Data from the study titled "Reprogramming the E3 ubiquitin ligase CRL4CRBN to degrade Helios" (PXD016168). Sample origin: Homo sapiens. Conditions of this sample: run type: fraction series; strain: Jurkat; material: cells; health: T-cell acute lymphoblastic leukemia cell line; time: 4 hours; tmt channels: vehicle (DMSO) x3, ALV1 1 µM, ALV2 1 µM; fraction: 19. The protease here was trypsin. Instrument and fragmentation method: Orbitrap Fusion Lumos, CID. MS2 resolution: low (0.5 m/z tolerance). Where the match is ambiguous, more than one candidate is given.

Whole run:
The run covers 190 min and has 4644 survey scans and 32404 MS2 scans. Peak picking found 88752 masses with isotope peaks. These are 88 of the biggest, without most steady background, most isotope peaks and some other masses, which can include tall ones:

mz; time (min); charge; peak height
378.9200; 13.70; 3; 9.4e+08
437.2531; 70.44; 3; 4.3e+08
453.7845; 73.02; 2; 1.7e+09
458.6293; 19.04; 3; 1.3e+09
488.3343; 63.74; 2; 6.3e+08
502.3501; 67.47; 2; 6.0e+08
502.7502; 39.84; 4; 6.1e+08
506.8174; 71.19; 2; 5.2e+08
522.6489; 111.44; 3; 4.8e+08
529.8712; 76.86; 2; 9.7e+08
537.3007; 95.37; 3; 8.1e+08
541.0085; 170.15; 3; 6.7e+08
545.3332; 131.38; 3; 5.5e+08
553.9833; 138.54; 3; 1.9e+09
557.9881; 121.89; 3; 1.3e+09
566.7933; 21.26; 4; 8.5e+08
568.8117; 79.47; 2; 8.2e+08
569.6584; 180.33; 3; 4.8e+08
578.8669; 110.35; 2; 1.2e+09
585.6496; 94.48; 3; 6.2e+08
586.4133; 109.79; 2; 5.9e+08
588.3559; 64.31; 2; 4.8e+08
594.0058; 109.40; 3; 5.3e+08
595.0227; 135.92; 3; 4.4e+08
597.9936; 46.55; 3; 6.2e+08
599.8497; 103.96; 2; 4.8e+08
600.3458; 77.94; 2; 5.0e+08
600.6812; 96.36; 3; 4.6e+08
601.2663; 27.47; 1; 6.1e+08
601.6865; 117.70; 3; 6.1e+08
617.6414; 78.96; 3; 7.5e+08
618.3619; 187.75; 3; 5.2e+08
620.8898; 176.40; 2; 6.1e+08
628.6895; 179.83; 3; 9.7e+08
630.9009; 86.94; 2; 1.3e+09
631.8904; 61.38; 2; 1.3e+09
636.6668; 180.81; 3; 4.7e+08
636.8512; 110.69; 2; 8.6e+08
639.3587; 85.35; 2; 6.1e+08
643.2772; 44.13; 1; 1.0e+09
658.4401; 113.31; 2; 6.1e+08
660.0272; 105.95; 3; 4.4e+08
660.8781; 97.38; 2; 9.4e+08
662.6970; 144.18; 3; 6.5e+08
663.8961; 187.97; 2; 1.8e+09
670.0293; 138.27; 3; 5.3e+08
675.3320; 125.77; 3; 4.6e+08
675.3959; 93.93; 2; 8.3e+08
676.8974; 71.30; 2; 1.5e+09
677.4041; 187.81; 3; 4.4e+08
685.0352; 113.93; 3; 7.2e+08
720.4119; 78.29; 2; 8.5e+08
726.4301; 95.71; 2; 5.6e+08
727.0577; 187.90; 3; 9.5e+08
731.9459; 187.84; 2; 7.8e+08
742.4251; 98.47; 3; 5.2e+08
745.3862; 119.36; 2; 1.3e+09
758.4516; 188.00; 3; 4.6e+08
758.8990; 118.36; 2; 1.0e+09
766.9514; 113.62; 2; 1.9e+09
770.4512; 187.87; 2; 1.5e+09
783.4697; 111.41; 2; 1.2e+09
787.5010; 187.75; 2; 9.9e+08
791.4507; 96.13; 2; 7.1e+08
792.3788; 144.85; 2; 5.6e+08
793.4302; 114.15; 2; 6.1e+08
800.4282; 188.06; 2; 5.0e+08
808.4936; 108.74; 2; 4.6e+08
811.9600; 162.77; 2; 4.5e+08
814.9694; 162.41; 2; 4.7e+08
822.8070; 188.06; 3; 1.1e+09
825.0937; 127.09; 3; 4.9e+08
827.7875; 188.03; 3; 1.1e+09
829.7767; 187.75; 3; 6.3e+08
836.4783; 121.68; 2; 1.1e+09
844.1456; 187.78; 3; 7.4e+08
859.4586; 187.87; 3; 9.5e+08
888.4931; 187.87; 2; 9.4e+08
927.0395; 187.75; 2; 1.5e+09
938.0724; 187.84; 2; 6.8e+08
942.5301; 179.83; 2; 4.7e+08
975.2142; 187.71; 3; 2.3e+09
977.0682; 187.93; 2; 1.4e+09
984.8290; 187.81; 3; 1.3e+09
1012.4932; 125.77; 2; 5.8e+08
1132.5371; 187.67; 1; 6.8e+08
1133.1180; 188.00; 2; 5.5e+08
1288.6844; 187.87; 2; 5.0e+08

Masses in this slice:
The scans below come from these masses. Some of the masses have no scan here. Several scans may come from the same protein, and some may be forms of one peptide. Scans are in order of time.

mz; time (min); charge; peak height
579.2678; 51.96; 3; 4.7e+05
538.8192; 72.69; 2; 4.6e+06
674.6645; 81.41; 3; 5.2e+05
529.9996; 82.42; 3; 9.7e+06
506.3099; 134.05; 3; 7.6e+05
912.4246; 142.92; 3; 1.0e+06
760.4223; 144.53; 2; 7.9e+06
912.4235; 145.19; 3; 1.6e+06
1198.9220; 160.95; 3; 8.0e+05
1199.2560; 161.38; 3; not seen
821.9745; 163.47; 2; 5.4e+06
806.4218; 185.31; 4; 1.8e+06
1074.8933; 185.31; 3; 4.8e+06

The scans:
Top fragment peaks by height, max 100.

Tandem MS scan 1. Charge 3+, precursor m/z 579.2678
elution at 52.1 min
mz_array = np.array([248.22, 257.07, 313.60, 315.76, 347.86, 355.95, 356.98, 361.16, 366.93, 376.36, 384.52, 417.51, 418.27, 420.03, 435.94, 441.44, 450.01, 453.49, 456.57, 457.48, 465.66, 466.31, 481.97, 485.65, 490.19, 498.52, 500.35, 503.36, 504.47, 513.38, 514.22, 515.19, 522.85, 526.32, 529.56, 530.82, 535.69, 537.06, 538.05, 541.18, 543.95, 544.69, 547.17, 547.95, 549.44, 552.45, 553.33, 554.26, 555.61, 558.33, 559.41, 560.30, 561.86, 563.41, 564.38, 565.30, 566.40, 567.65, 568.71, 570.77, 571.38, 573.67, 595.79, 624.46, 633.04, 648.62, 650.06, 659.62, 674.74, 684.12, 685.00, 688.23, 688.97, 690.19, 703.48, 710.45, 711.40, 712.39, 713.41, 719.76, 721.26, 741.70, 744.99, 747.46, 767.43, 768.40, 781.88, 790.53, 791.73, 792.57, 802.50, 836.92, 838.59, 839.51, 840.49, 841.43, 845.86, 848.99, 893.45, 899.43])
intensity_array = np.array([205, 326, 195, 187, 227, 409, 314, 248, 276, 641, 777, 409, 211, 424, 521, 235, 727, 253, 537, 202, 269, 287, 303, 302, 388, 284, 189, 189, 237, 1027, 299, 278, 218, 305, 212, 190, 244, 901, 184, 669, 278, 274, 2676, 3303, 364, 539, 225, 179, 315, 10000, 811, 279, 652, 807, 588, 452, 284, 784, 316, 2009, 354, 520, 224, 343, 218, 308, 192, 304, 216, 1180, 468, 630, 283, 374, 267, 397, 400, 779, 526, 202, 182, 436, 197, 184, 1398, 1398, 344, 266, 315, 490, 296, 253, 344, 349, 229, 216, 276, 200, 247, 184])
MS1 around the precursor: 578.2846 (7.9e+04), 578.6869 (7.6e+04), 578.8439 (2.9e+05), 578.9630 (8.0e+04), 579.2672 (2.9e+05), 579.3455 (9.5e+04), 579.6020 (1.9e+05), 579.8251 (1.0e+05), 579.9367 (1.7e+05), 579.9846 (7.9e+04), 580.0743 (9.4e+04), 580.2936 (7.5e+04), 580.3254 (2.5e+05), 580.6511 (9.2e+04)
Likeliest peptide: (tmt)-TM(ox)SM(ox)WAGPDHWR
Assignment confidence: very high
Labelled peaks:
361.16,y2
547.17,b3-18
712.39,b4
767.43,y6

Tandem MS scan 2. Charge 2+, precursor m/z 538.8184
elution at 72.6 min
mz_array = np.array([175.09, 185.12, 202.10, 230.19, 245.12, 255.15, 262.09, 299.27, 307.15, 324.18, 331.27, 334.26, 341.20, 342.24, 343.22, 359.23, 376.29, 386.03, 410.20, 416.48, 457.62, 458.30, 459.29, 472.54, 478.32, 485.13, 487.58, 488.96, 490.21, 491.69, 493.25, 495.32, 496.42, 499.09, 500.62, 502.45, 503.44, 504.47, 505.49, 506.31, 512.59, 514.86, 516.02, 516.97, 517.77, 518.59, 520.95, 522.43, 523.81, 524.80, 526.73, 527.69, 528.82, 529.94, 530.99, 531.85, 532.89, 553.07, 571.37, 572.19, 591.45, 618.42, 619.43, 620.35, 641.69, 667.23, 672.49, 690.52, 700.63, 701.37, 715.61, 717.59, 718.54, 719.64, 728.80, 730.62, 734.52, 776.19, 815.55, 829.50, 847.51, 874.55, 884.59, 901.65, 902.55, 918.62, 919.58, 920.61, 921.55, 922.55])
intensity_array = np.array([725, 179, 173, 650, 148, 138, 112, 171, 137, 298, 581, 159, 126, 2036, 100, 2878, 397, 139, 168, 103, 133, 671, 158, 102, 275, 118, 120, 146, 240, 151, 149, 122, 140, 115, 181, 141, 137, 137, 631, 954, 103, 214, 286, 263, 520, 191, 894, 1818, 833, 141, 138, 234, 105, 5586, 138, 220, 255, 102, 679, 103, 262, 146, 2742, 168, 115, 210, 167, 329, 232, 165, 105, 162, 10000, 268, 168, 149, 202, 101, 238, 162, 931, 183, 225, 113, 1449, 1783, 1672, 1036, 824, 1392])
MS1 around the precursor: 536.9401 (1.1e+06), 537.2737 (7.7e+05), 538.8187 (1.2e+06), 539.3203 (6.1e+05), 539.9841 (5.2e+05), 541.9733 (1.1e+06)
Likeliest peptide: (tmt)-EFLVPSR
Assignment confidence: very high
Labelled peaks:
175.09,y1
331.27,a1
342.24,y3-17
359.23,y3 or b1
458.30,y4
459.29,y4 13C
478.32,a2
506.31,b2
529.94,prec-18^2+
571.37,y5
572.19,y5 13C
591.45,a3
619.43,b3
620.35,b3 13C
690.52,a4
718.54,y6
719.64,y6 13C
815.55,b5
884.59,b6-18
902.55,b6

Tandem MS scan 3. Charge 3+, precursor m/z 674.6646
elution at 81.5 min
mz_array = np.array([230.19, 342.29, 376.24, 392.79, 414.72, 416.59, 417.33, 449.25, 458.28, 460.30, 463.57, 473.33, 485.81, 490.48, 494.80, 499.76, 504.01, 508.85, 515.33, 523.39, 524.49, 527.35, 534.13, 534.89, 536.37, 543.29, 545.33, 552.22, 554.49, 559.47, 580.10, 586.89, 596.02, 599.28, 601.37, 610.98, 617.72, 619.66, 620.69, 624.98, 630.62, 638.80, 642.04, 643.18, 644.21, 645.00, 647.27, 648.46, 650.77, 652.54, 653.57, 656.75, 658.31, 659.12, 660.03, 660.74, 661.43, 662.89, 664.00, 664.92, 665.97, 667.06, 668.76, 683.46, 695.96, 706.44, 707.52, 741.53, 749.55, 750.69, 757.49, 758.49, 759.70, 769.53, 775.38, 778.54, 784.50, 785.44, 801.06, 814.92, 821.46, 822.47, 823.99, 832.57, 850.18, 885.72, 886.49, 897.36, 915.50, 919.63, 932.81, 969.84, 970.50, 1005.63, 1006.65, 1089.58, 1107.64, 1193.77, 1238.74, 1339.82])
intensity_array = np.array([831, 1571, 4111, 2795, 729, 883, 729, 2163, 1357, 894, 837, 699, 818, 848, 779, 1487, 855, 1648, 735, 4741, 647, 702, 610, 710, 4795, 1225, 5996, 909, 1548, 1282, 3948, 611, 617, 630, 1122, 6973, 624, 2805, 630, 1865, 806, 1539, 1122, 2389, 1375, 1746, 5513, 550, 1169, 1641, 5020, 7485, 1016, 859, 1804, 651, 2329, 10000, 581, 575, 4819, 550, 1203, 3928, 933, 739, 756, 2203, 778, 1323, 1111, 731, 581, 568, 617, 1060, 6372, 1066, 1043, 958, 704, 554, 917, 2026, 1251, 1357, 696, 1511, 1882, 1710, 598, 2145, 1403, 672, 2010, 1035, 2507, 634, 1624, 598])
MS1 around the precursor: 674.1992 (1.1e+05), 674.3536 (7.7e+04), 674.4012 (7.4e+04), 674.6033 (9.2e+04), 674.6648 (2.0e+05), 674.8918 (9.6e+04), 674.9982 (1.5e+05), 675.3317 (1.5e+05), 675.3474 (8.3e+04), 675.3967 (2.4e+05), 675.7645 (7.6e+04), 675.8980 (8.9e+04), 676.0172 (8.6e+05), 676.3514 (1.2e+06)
Likeliest peptide: (tmt)-VTELC(cam)SSTMTC(cam)M(ox)K(tmt)
Assignment confidence: very high
Labelled peaks:
342.29,y3^2+
376.24,y1
392.79,y4^2+
458.28,y5^2+
460.30,b6^2+
494.80,b7-18^2+
504.01,b7^2+
508.85,y6^2+
523.39,y2
524.49,y2 13C
545.33,b8-18^2+
552.22,y7^2+
554.49,b8^2+
559.47,b3
586.89,y8-18^2+
596.02,y8^2+
610.98,b9-18^2+
661.43,b10-18^2+
668.76,prec-18^3+
683.46,y3
741.53,b11-18^2+
750.69,b11^2+
784.50,y4
785.44,y4 13C
814.92,b12-18^2+
823.99,b12^2+
832.57,b5
915.50,y5
919.63,b6
1006.65,b7
1089.58,b8-18
1107.64,b8
1238.74,b9
1339.82,b10

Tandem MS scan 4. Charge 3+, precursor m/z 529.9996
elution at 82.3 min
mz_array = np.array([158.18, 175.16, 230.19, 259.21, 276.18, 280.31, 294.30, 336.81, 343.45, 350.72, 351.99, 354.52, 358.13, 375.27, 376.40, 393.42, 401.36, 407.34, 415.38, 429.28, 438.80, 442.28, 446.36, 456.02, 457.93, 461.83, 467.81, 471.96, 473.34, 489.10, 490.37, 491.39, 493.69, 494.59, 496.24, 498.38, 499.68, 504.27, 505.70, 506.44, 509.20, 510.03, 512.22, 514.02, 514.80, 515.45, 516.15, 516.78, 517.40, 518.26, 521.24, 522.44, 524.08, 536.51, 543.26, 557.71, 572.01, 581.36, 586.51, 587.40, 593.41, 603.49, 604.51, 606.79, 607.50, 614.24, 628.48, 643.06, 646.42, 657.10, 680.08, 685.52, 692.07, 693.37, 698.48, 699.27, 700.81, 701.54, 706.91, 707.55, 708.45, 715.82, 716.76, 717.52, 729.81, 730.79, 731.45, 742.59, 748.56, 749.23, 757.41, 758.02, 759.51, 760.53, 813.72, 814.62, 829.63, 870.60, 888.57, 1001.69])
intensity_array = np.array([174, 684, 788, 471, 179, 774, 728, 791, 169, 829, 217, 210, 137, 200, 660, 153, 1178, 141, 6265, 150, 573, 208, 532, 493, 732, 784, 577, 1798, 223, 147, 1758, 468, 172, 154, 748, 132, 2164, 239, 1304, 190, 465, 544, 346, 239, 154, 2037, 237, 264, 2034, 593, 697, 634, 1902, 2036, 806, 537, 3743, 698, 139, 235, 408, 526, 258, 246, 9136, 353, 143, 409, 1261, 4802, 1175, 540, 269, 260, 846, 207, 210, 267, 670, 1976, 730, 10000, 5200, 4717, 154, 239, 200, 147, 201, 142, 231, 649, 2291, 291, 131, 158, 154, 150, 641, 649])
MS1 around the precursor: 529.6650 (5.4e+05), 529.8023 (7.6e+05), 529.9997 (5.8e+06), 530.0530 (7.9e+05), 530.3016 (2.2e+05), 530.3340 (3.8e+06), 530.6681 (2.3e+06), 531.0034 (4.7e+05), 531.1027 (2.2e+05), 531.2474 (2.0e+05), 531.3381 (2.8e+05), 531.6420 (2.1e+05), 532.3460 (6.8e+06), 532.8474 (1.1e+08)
Likeliest peptide: (tmt)-K(tmt)LELEAAVTR
Assignment confidence: very high
Labelled peaks:
175.16,y1
350.72,b2^2+
375.27,y3
415.38,b3^2+
446.36,y4
471.96,b4^2+
517.40,y5
518.26,y5 13C
524.08,prec-18^3+
536.51,b5^2+
572.01,b6^2+
587.40,b1
607.50,b7^2+
646.42,y6
657.10,b8^2+
698.48,b9-18^2+
707.55,b9^2+
759.51,y7
760.53,y7 13C
888.57,y8
1001.69,y9

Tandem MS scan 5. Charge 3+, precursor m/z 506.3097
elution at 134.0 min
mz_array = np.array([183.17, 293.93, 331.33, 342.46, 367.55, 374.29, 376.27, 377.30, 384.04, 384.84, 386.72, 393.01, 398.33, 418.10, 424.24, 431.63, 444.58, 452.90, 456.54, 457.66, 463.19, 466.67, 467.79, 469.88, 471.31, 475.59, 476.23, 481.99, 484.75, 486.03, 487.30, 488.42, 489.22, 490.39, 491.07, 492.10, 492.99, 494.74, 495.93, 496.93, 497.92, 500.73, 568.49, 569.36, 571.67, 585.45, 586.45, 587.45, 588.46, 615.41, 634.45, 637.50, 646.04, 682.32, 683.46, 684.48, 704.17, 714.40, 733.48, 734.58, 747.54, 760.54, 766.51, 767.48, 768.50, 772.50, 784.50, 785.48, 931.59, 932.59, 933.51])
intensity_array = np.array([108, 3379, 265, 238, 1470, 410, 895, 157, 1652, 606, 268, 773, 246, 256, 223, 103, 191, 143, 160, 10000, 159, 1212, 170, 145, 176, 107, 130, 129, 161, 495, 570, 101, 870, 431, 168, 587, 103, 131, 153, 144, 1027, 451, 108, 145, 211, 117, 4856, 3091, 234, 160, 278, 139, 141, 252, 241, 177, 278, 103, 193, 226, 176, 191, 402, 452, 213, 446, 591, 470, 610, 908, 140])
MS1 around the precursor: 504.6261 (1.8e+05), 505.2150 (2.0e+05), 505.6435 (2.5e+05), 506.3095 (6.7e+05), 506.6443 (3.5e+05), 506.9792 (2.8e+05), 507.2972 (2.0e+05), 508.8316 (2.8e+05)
Likeliest peptide: (tmt)-EPQVTFPIK(tmt)
Assignment confidence: very high
Labelled peaks:
293.93,y3^2+
331.33,a1
342.46,b4^2+
367.55,y4^2+
376.27,y1
377.30,y1 13C
384.04,b5-18^2+
466.67,b6^2+
489.22,y2
586.45,y3
766.51,b5-18
767.48,b5-17
768.50,b5-17 13C
784.50,b5
931.59,b6

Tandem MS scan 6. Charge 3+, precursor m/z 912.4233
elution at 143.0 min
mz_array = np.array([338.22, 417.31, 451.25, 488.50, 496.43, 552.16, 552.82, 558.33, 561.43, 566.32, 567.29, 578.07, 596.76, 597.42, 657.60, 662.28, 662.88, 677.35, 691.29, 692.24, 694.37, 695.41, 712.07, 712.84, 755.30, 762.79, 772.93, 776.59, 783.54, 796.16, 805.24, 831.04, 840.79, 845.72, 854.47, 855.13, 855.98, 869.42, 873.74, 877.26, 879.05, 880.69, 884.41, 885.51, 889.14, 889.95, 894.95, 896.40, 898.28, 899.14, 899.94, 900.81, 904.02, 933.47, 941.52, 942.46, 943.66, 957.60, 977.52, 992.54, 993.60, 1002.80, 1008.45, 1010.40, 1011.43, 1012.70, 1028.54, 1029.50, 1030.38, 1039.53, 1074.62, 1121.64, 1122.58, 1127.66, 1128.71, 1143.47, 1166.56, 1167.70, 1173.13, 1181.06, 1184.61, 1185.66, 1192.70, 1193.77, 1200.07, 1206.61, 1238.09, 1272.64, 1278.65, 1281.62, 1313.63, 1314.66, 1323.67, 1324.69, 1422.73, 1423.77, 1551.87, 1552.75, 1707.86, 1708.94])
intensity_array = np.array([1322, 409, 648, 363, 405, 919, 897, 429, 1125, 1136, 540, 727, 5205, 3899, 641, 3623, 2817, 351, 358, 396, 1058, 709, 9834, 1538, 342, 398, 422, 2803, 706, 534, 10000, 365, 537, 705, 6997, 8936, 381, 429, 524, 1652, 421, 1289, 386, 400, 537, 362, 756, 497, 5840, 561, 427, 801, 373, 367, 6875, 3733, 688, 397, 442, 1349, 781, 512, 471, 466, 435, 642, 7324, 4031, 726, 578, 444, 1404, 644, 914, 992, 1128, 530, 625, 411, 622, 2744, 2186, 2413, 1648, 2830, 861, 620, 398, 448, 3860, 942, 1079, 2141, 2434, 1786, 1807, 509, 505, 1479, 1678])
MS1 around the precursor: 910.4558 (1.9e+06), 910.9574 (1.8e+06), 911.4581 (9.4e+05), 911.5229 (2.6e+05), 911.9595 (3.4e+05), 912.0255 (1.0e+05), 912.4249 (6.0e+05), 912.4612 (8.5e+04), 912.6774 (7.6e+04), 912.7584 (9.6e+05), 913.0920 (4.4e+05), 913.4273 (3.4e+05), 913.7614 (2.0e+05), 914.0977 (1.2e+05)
Likeliest peptide: (tmt)-AQETM(ox)DSLAMVEGVSSC(cam)QDLYR
Assignment confidence: very high
Labelled peaks:
338.22,y2
451.25,y3
558.33,b3
561.43,b8^2+
566.32,y4
567.29,y4 13C
657.60,y11^2+
694.37,y5
712.07,b11^2+
776.59,b12^2+
805.24,b13^2+
854.47,y6
889.14,b15-18^2+
898.28,b15^2+
941.52,y7
942.46,y7 13C
1008.45,b7
1028.54,y8
1029.50,y8 13C
1121.64,b8
1122.58,b8 13C
1127.66,y9
1143.47,b19^2+
1166.56,y10-18
1184.61,y10
1185.66,y10 13C
1192.70,b9
1193.77,b9 13C
1313.63,y11
1323.67,b10
1422.73,b11
1423.77,b11 13C
1551.87,b12
1552.75,b12 13C
1707.86,b14
1708.94,b14 13C

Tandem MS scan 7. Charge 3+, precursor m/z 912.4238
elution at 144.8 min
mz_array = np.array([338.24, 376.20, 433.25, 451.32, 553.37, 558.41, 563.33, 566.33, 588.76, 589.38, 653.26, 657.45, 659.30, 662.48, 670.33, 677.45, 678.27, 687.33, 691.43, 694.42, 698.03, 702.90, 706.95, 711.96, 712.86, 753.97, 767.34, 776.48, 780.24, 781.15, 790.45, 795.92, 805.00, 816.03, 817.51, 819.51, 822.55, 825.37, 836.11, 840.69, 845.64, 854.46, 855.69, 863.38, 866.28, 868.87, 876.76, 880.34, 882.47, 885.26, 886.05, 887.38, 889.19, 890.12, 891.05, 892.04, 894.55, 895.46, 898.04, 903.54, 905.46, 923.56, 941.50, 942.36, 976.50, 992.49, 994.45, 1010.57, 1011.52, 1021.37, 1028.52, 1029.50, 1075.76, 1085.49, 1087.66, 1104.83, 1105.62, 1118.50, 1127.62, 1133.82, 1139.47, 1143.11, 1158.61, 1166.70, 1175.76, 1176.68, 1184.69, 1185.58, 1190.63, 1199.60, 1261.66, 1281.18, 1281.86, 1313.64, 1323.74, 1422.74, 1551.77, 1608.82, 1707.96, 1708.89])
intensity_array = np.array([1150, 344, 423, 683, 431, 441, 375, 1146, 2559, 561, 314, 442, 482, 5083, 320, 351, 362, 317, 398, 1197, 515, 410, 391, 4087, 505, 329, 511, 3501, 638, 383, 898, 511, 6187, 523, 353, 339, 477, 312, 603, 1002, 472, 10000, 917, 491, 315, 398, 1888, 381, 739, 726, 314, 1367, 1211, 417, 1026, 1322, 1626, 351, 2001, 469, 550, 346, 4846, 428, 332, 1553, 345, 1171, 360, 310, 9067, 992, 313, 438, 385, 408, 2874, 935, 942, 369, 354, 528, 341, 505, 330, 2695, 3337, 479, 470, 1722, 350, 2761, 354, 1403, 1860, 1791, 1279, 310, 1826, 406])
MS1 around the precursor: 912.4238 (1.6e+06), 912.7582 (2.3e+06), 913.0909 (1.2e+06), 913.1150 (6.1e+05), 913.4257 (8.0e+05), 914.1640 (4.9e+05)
Same precursor as scan 6, but 2 min later. A modification may sit on another residue here, which would move the fragments between the two sites. Shared peaks include scan 6's y5, y6, y7, y8, y9, y10, y11 and y11^2+.
Likeliest peptide: (tmt)-AQETMDSLAM(ox)VEGVSSC(cam)QDLYR
Assignment confidence: very high
Labelled peaks:
338.24,y2
451.32,y3
558.41,b3
566.33,y4
657.45,y11^2+
662.48,b10^2+
694.42,y5
706.95,y12^2+
711.96,b11^2+
776.48,b12^2+
790.45,b5
805.00,b13^2+
816.03,y14^2+
854.46,y6
889.19,b15-18^2+
898.04,b15^2+
905.46,b6
923.56,y7-18
941.50,y7
942.36,y7 13C
992.49,b7
1010.57,y8-18
1028.52,y8
1029.50,y8 13C
1087.66,b8-18
1105.62,b8
1127.62,y9
1143.11,b19^2+
1158.61,b9-18
1176.68,b9
1184.69,y10
1185.58,y10 13C
1190.63,b20-18^2+
1199.60,b20^2+
1281.18,b21^2+
1313.64,y11
1323.74,b10
1422.74,b11
1551.77,b12
1608.82,b13
1707.96,b14
1708.89,b14 13C

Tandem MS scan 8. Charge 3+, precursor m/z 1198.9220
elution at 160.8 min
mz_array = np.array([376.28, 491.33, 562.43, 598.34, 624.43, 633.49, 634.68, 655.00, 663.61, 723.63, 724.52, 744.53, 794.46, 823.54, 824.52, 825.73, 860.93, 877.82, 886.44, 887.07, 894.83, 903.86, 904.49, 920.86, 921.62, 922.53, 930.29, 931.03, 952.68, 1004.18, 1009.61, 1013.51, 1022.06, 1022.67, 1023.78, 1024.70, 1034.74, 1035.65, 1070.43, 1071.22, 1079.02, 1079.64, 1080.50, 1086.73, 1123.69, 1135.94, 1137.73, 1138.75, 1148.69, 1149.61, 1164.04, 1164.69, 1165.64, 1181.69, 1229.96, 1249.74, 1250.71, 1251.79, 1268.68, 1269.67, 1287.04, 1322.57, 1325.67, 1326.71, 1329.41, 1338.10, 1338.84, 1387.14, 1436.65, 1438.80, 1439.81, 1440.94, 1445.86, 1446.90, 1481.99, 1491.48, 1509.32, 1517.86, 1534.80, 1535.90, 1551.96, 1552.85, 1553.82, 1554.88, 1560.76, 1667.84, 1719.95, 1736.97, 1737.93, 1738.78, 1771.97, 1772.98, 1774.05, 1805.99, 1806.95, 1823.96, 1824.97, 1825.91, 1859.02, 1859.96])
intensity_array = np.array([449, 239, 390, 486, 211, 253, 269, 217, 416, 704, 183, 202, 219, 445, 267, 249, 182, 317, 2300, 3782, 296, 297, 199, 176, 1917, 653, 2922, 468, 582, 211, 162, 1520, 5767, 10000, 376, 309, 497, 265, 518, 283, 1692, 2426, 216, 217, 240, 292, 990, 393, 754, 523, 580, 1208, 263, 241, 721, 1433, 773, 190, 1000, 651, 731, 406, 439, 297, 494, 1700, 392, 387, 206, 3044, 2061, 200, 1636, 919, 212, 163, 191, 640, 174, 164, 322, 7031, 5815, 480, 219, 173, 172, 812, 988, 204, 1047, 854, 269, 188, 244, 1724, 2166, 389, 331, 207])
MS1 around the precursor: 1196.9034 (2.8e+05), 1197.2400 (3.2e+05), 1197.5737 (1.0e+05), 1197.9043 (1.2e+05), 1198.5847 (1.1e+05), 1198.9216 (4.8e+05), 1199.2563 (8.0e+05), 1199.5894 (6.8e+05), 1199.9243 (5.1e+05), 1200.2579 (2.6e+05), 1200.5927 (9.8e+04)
Likeliest peptide: (tmt)-TETYVEANMGLNPSSPNDPVTNIC(cam)QAADK(tmt)
Assignment confidence: very high
Labelled peaks:
376.28,y1
491.33,y2
562.43,y3
633.49,y4
723.63,y11^2+
744.53,y5-17
823.54,b5
824.52,b5 13C
886.44,y14^2+
921.62,y6
922.53,y6 13C
930.29,y15^2+
1022.06,y17^2+
1034.74,y7
1035.65,y7 13C
1079.02,y18^2+
1137.73,b8
1138.75,b8 13C
1148.69,y8
1149.61,y8 13C
1249.74,y9
1268.68,b9
1269.67,b9 13C
1325.67,b10
1326.71,b10 13C
1338.10,b23^2+
1438.80,b11
1439.81,b11 13C
1445.86,y11
1446.90,y11 13C
1552.85,b12 or b27^2+
1736.97,b14
1737.93,b14 13C
1771.97,y14
1772.98,y14 13C
1806.95,b15-17
1823.96,b15
1824.97,b15 13C
1859.02,y15
1859.96,y15 13C

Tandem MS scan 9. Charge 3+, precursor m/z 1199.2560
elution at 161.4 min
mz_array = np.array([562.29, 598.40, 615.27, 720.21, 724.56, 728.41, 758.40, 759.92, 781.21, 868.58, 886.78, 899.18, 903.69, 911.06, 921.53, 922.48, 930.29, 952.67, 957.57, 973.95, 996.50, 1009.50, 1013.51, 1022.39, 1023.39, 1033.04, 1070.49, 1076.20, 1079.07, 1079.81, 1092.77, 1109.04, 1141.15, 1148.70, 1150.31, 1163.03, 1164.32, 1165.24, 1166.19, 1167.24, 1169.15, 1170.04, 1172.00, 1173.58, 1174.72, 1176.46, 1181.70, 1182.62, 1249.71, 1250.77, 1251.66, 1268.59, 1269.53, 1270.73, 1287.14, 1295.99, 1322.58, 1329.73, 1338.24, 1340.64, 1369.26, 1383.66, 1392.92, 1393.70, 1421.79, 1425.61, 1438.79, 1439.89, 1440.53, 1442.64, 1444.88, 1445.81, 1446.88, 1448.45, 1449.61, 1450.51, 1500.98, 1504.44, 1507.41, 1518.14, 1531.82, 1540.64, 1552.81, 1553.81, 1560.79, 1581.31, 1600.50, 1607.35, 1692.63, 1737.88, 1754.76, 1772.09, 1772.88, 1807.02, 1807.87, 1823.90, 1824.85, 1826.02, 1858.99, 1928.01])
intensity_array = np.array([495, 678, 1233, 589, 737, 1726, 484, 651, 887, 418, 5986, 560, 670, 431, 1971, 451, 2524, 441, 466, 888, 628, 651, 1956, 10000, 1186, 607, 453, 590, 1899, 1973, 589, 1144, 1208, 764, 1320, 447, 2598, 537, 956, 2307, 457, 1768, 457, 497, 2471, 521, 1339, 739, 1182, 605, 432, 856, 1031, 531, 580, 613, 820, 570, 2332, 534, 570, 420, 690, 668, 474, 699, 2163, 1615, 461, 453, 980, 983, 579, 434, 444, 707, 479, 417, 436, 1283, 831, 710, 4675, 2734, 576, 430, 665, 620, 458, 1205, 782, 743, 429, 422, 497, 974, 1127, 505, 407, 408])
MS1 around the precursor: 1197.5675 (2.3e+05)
Likeliest peptide: (tmt)-TETYVEANMGLNPSSPNDPVTNIC(cam)QAADK(tmt) isolated at M+1
Assignment confidence: moderate
Other candidates: (tmt)-TETYVEANMGLNPSSPN(deam)DPVTNIC(cam)QAADK(tmt), very low; (tmt)-TETYVEAN(deam)MGLNPSSPNDPVTNIC(cam)QAADK(tmt), very low; (tmt)-TETYVEANMGLN(deam)PSSPNDPVTNIC(cam)QAADK(tmt), very low
The extra dalton could be deamidation or an isotope peak.
Labelled peaks for the leading candidate:
724.56,b4
781.21,y12^2+
886.78,y14^2+
921.53,y6
922.48,y6 13C
930.29,y15^2+
973.95,y16^2+
1022.39,y17^2+
1079.07,y18^2+
1148.70,y8
1164.32,y20^2+
1173.58,b20^2+
1249.71,y9
1250.77,y9 13C
1268.59,b9
1322.58,y23^2+
1421.79,b11-17
1438.79,b11
1439.89,b11 13C
1445.81,y11
1446.88,y11 13C
1518.14,y26^2+
1552.81,b12 or b27^2+
1560.79,y12
1823.90,b15
1824.85,b15 13C
1858.99,y15
1928.01,y16-18

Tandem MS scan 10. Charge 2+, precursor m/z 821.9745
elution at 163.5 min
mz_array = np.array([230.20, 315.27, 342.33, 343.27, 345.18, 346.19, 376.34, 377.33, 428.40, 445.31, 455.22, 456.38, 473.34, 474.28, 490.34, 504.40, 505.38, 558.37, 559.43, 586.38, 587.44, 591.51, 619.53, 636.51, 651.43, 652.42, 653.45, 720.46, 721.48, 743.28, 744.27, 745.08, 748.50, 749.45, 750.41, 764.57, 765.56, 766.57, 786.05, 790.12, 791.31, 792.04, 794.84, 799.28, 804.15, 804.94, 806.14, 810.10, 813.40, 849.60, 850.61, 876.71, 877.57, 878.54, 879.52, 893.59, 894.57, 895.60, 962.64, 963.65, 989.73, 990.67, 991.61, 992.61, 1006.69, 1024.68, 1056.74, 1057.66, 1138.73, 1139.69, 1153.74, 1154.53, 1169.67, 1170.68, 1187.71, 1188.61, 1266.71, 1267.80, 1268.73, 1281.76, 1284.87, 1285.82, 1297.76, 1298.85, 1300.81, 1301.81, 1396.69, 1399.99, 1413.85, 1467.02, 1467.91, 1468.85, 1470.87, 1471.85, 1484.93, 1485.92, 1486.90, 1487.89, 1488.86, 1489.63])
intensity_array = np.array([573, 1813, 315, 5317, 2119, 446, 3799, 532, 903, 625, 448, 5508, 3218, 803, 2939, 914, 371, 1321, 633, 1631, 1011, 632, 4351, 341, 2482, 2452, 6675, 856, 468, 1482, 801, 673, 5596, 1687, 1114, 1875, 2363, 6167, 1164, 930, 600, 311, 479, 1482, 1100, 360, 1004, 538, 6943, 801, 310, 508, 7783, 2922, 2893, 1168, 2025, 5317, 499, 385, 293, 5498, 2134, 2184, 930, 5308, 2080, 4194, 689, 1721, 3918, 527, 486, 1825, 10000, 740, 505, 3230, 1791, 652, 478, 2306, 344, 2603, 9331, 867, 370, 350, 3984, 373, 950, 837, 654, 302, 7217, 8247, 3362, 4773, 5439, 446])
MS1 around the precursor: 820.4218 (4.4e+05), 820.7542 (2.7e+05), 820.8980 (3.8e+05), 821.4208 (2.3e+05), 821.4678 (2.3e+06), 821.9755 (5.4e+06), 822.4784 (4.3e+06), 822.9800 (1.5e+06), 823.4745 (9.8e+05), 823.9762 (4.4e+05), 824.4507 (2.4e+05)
Likeliest peptide: (tmt)-LLYEELYNK(tmt)
Assignment confidence: very high
Labelled peaks:
315.27,a1
343.27,b1
376.34,y1
377.33,y1 13C
428.40,a2
456.38,b2
473.34,y2-17
474.28,y2-17 13C
490.34,y2
591.51,a3
619.53,b3
636.51,y3-17
653.45,y3
748.50,b4
749.45,b4 13C
766.57,y4
813.40,prec-18^2+
849.60,a5
877.57,b5
895.60,y5
962.64,a6
990.67,b6
991.61,b6 13C
1006.69,y6-18
1024.68,y6
1153.74,b7
1169.67,y7-18
1170.68,y7-17
1187.71,y7
1188.61,y7 13C
1267.80,b8
1268.73,b8 13C
1300.81,y8
1301.81,y8 13C

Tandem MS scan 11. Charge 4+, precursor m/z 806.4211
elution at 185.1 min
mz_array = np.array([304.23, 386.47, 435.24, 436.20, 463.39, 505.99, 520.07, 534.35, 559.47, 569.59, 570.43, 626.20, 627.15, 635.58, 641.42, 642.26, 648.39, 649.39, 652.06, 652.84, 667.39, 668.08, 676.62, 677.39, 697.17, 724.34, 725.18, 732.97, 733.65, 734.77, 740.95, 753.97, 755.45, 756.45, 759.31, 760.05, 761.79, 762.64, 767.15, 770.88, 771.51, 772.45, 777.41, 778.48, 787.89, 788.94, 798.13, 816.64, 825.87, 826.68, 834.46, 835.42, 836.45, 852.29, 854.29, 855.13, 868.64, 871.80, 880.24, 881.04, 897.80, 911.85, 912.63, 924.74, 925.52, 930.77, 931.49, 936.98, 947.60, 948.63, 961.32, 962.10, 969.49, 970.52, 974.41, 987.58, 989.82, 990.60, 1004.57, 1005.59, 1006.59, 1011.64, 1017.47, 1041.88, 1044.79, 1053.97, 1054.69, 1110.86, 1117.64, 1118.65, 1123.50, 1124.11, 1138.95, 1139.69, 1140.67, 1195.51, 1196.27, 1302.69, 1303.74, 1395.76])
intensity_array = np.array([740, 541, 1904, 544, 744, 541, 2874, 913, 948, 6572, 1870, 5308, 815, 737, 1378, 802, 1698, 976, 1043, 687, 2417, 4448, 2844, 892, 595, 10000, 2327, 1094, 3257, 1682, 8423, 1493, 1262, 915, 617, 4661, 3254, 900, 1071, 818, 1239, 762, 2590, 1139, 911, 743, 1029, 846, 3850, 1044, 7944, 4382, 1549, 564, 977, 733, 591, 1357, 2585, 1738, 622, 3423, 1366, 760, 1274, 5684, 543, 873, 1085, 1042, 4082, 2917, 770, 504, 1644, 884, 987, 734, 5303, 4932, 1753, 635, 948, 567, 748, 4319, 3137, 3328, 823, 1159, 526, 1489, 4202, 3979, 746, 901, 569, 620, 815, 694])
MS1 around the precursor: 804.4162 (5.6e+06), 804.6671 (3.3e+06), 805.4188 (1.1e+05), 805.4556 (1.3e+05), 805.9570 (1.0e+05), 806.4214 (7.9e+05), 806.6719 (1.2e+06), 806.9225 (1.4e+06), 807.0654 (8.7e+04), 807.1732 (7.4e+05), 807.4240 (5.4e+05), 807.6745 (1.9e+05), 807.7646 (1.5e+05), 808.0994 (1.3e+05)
Likeliest peptide: (tmt)-SHSTEPGLVLTLGQGDVGQLGLGENVMER
Assignment confidence: very high
Labelled peaks:
304.23,y2
386.47,b5^2+
435.24,y3
436.20,y3 13C
463.39,b7^2+
520.07,b8^2+
534.35,y4
559.47,y10^2+
569.59,b9^2+
626.20,b10^2+
648.39,y5
652.06,y12^2+
676.62,b11^2+
732.97,b12^2+
761.79,b13^2+
771.51,b5
772.45,b5 13C
777.41,y6
778.48,y6 13C
825.87,b14^2+
834.46,y7
835.42,y7 13C
854.29,b15^2+
868.64,b6
880.24,y17^2+
911.85,b16^2+
925.52,b7
947.60,y8
961.32,b17^2+
989.82,b18^2+
1004.57,y9
1044.79,b19-18^2+
1053.97,b19^2+
1117.64,y10
1138.95,b21^2+
1195.51,b22^2+
1302.69,y12

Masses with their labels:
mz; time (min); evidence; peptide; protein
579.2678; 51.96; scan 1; (tmt)-TM(ox)SM(ox)WAGPDHWR; NCAPH
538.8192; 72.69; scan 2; (tmt)-EFLVPSR; DARS2
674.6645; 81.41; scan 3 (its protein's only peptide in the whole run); (tmt)-VTELC(cam)SSTMTC(cam)M(ox)K(tmt); CHML (rests on one peptide)
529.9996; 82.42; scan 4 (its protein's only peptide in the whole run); (tmt)-K(tmt)LELEAAVTR; HAUS5 (rests on one peptide)
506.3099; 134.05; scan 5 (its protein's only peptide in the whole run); (tmt)-EPQVTFPIK(tmt); WDR25 (rests on one peptide)
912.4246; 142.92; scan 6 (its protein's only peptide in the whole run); (tmt)-AQETM(ox)DSLAMVEGVSSC(cam)QDLYR; DNAAF5 (rests on one peptide)
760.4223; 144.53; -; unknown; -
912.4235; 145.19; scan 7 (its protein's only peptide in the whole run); (tmt)-AQETMDSLAM(ox)VEGVSSC(cam)QDLYR; DNAAF5 (rests on one peptide)
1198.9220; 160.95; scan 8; (tmt)-TETYVEANMGLNPSSPNDPVTNIC(cam)QAADK(tmt); RXRA
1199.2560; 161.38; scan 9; (tmt)-TETYVEANMGLNPSSPNDPVTNIC(cam)QAADK(tmt) isolated at M+1 (uncertain); RXRA
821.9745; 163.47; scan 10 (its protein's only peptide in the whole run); (tmt)-LLYEELYNK(tmt); HMMR (rests on one peptide)
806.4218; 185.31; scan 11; (tmt)-SHSTEPGLVLTLGQGDVGQLGLGENVMER; RCC1
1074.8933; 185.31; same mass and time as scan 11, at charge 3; (tmt)-SHSTEPGLVLTLGQGDVGQLGLGENVMER; RCC1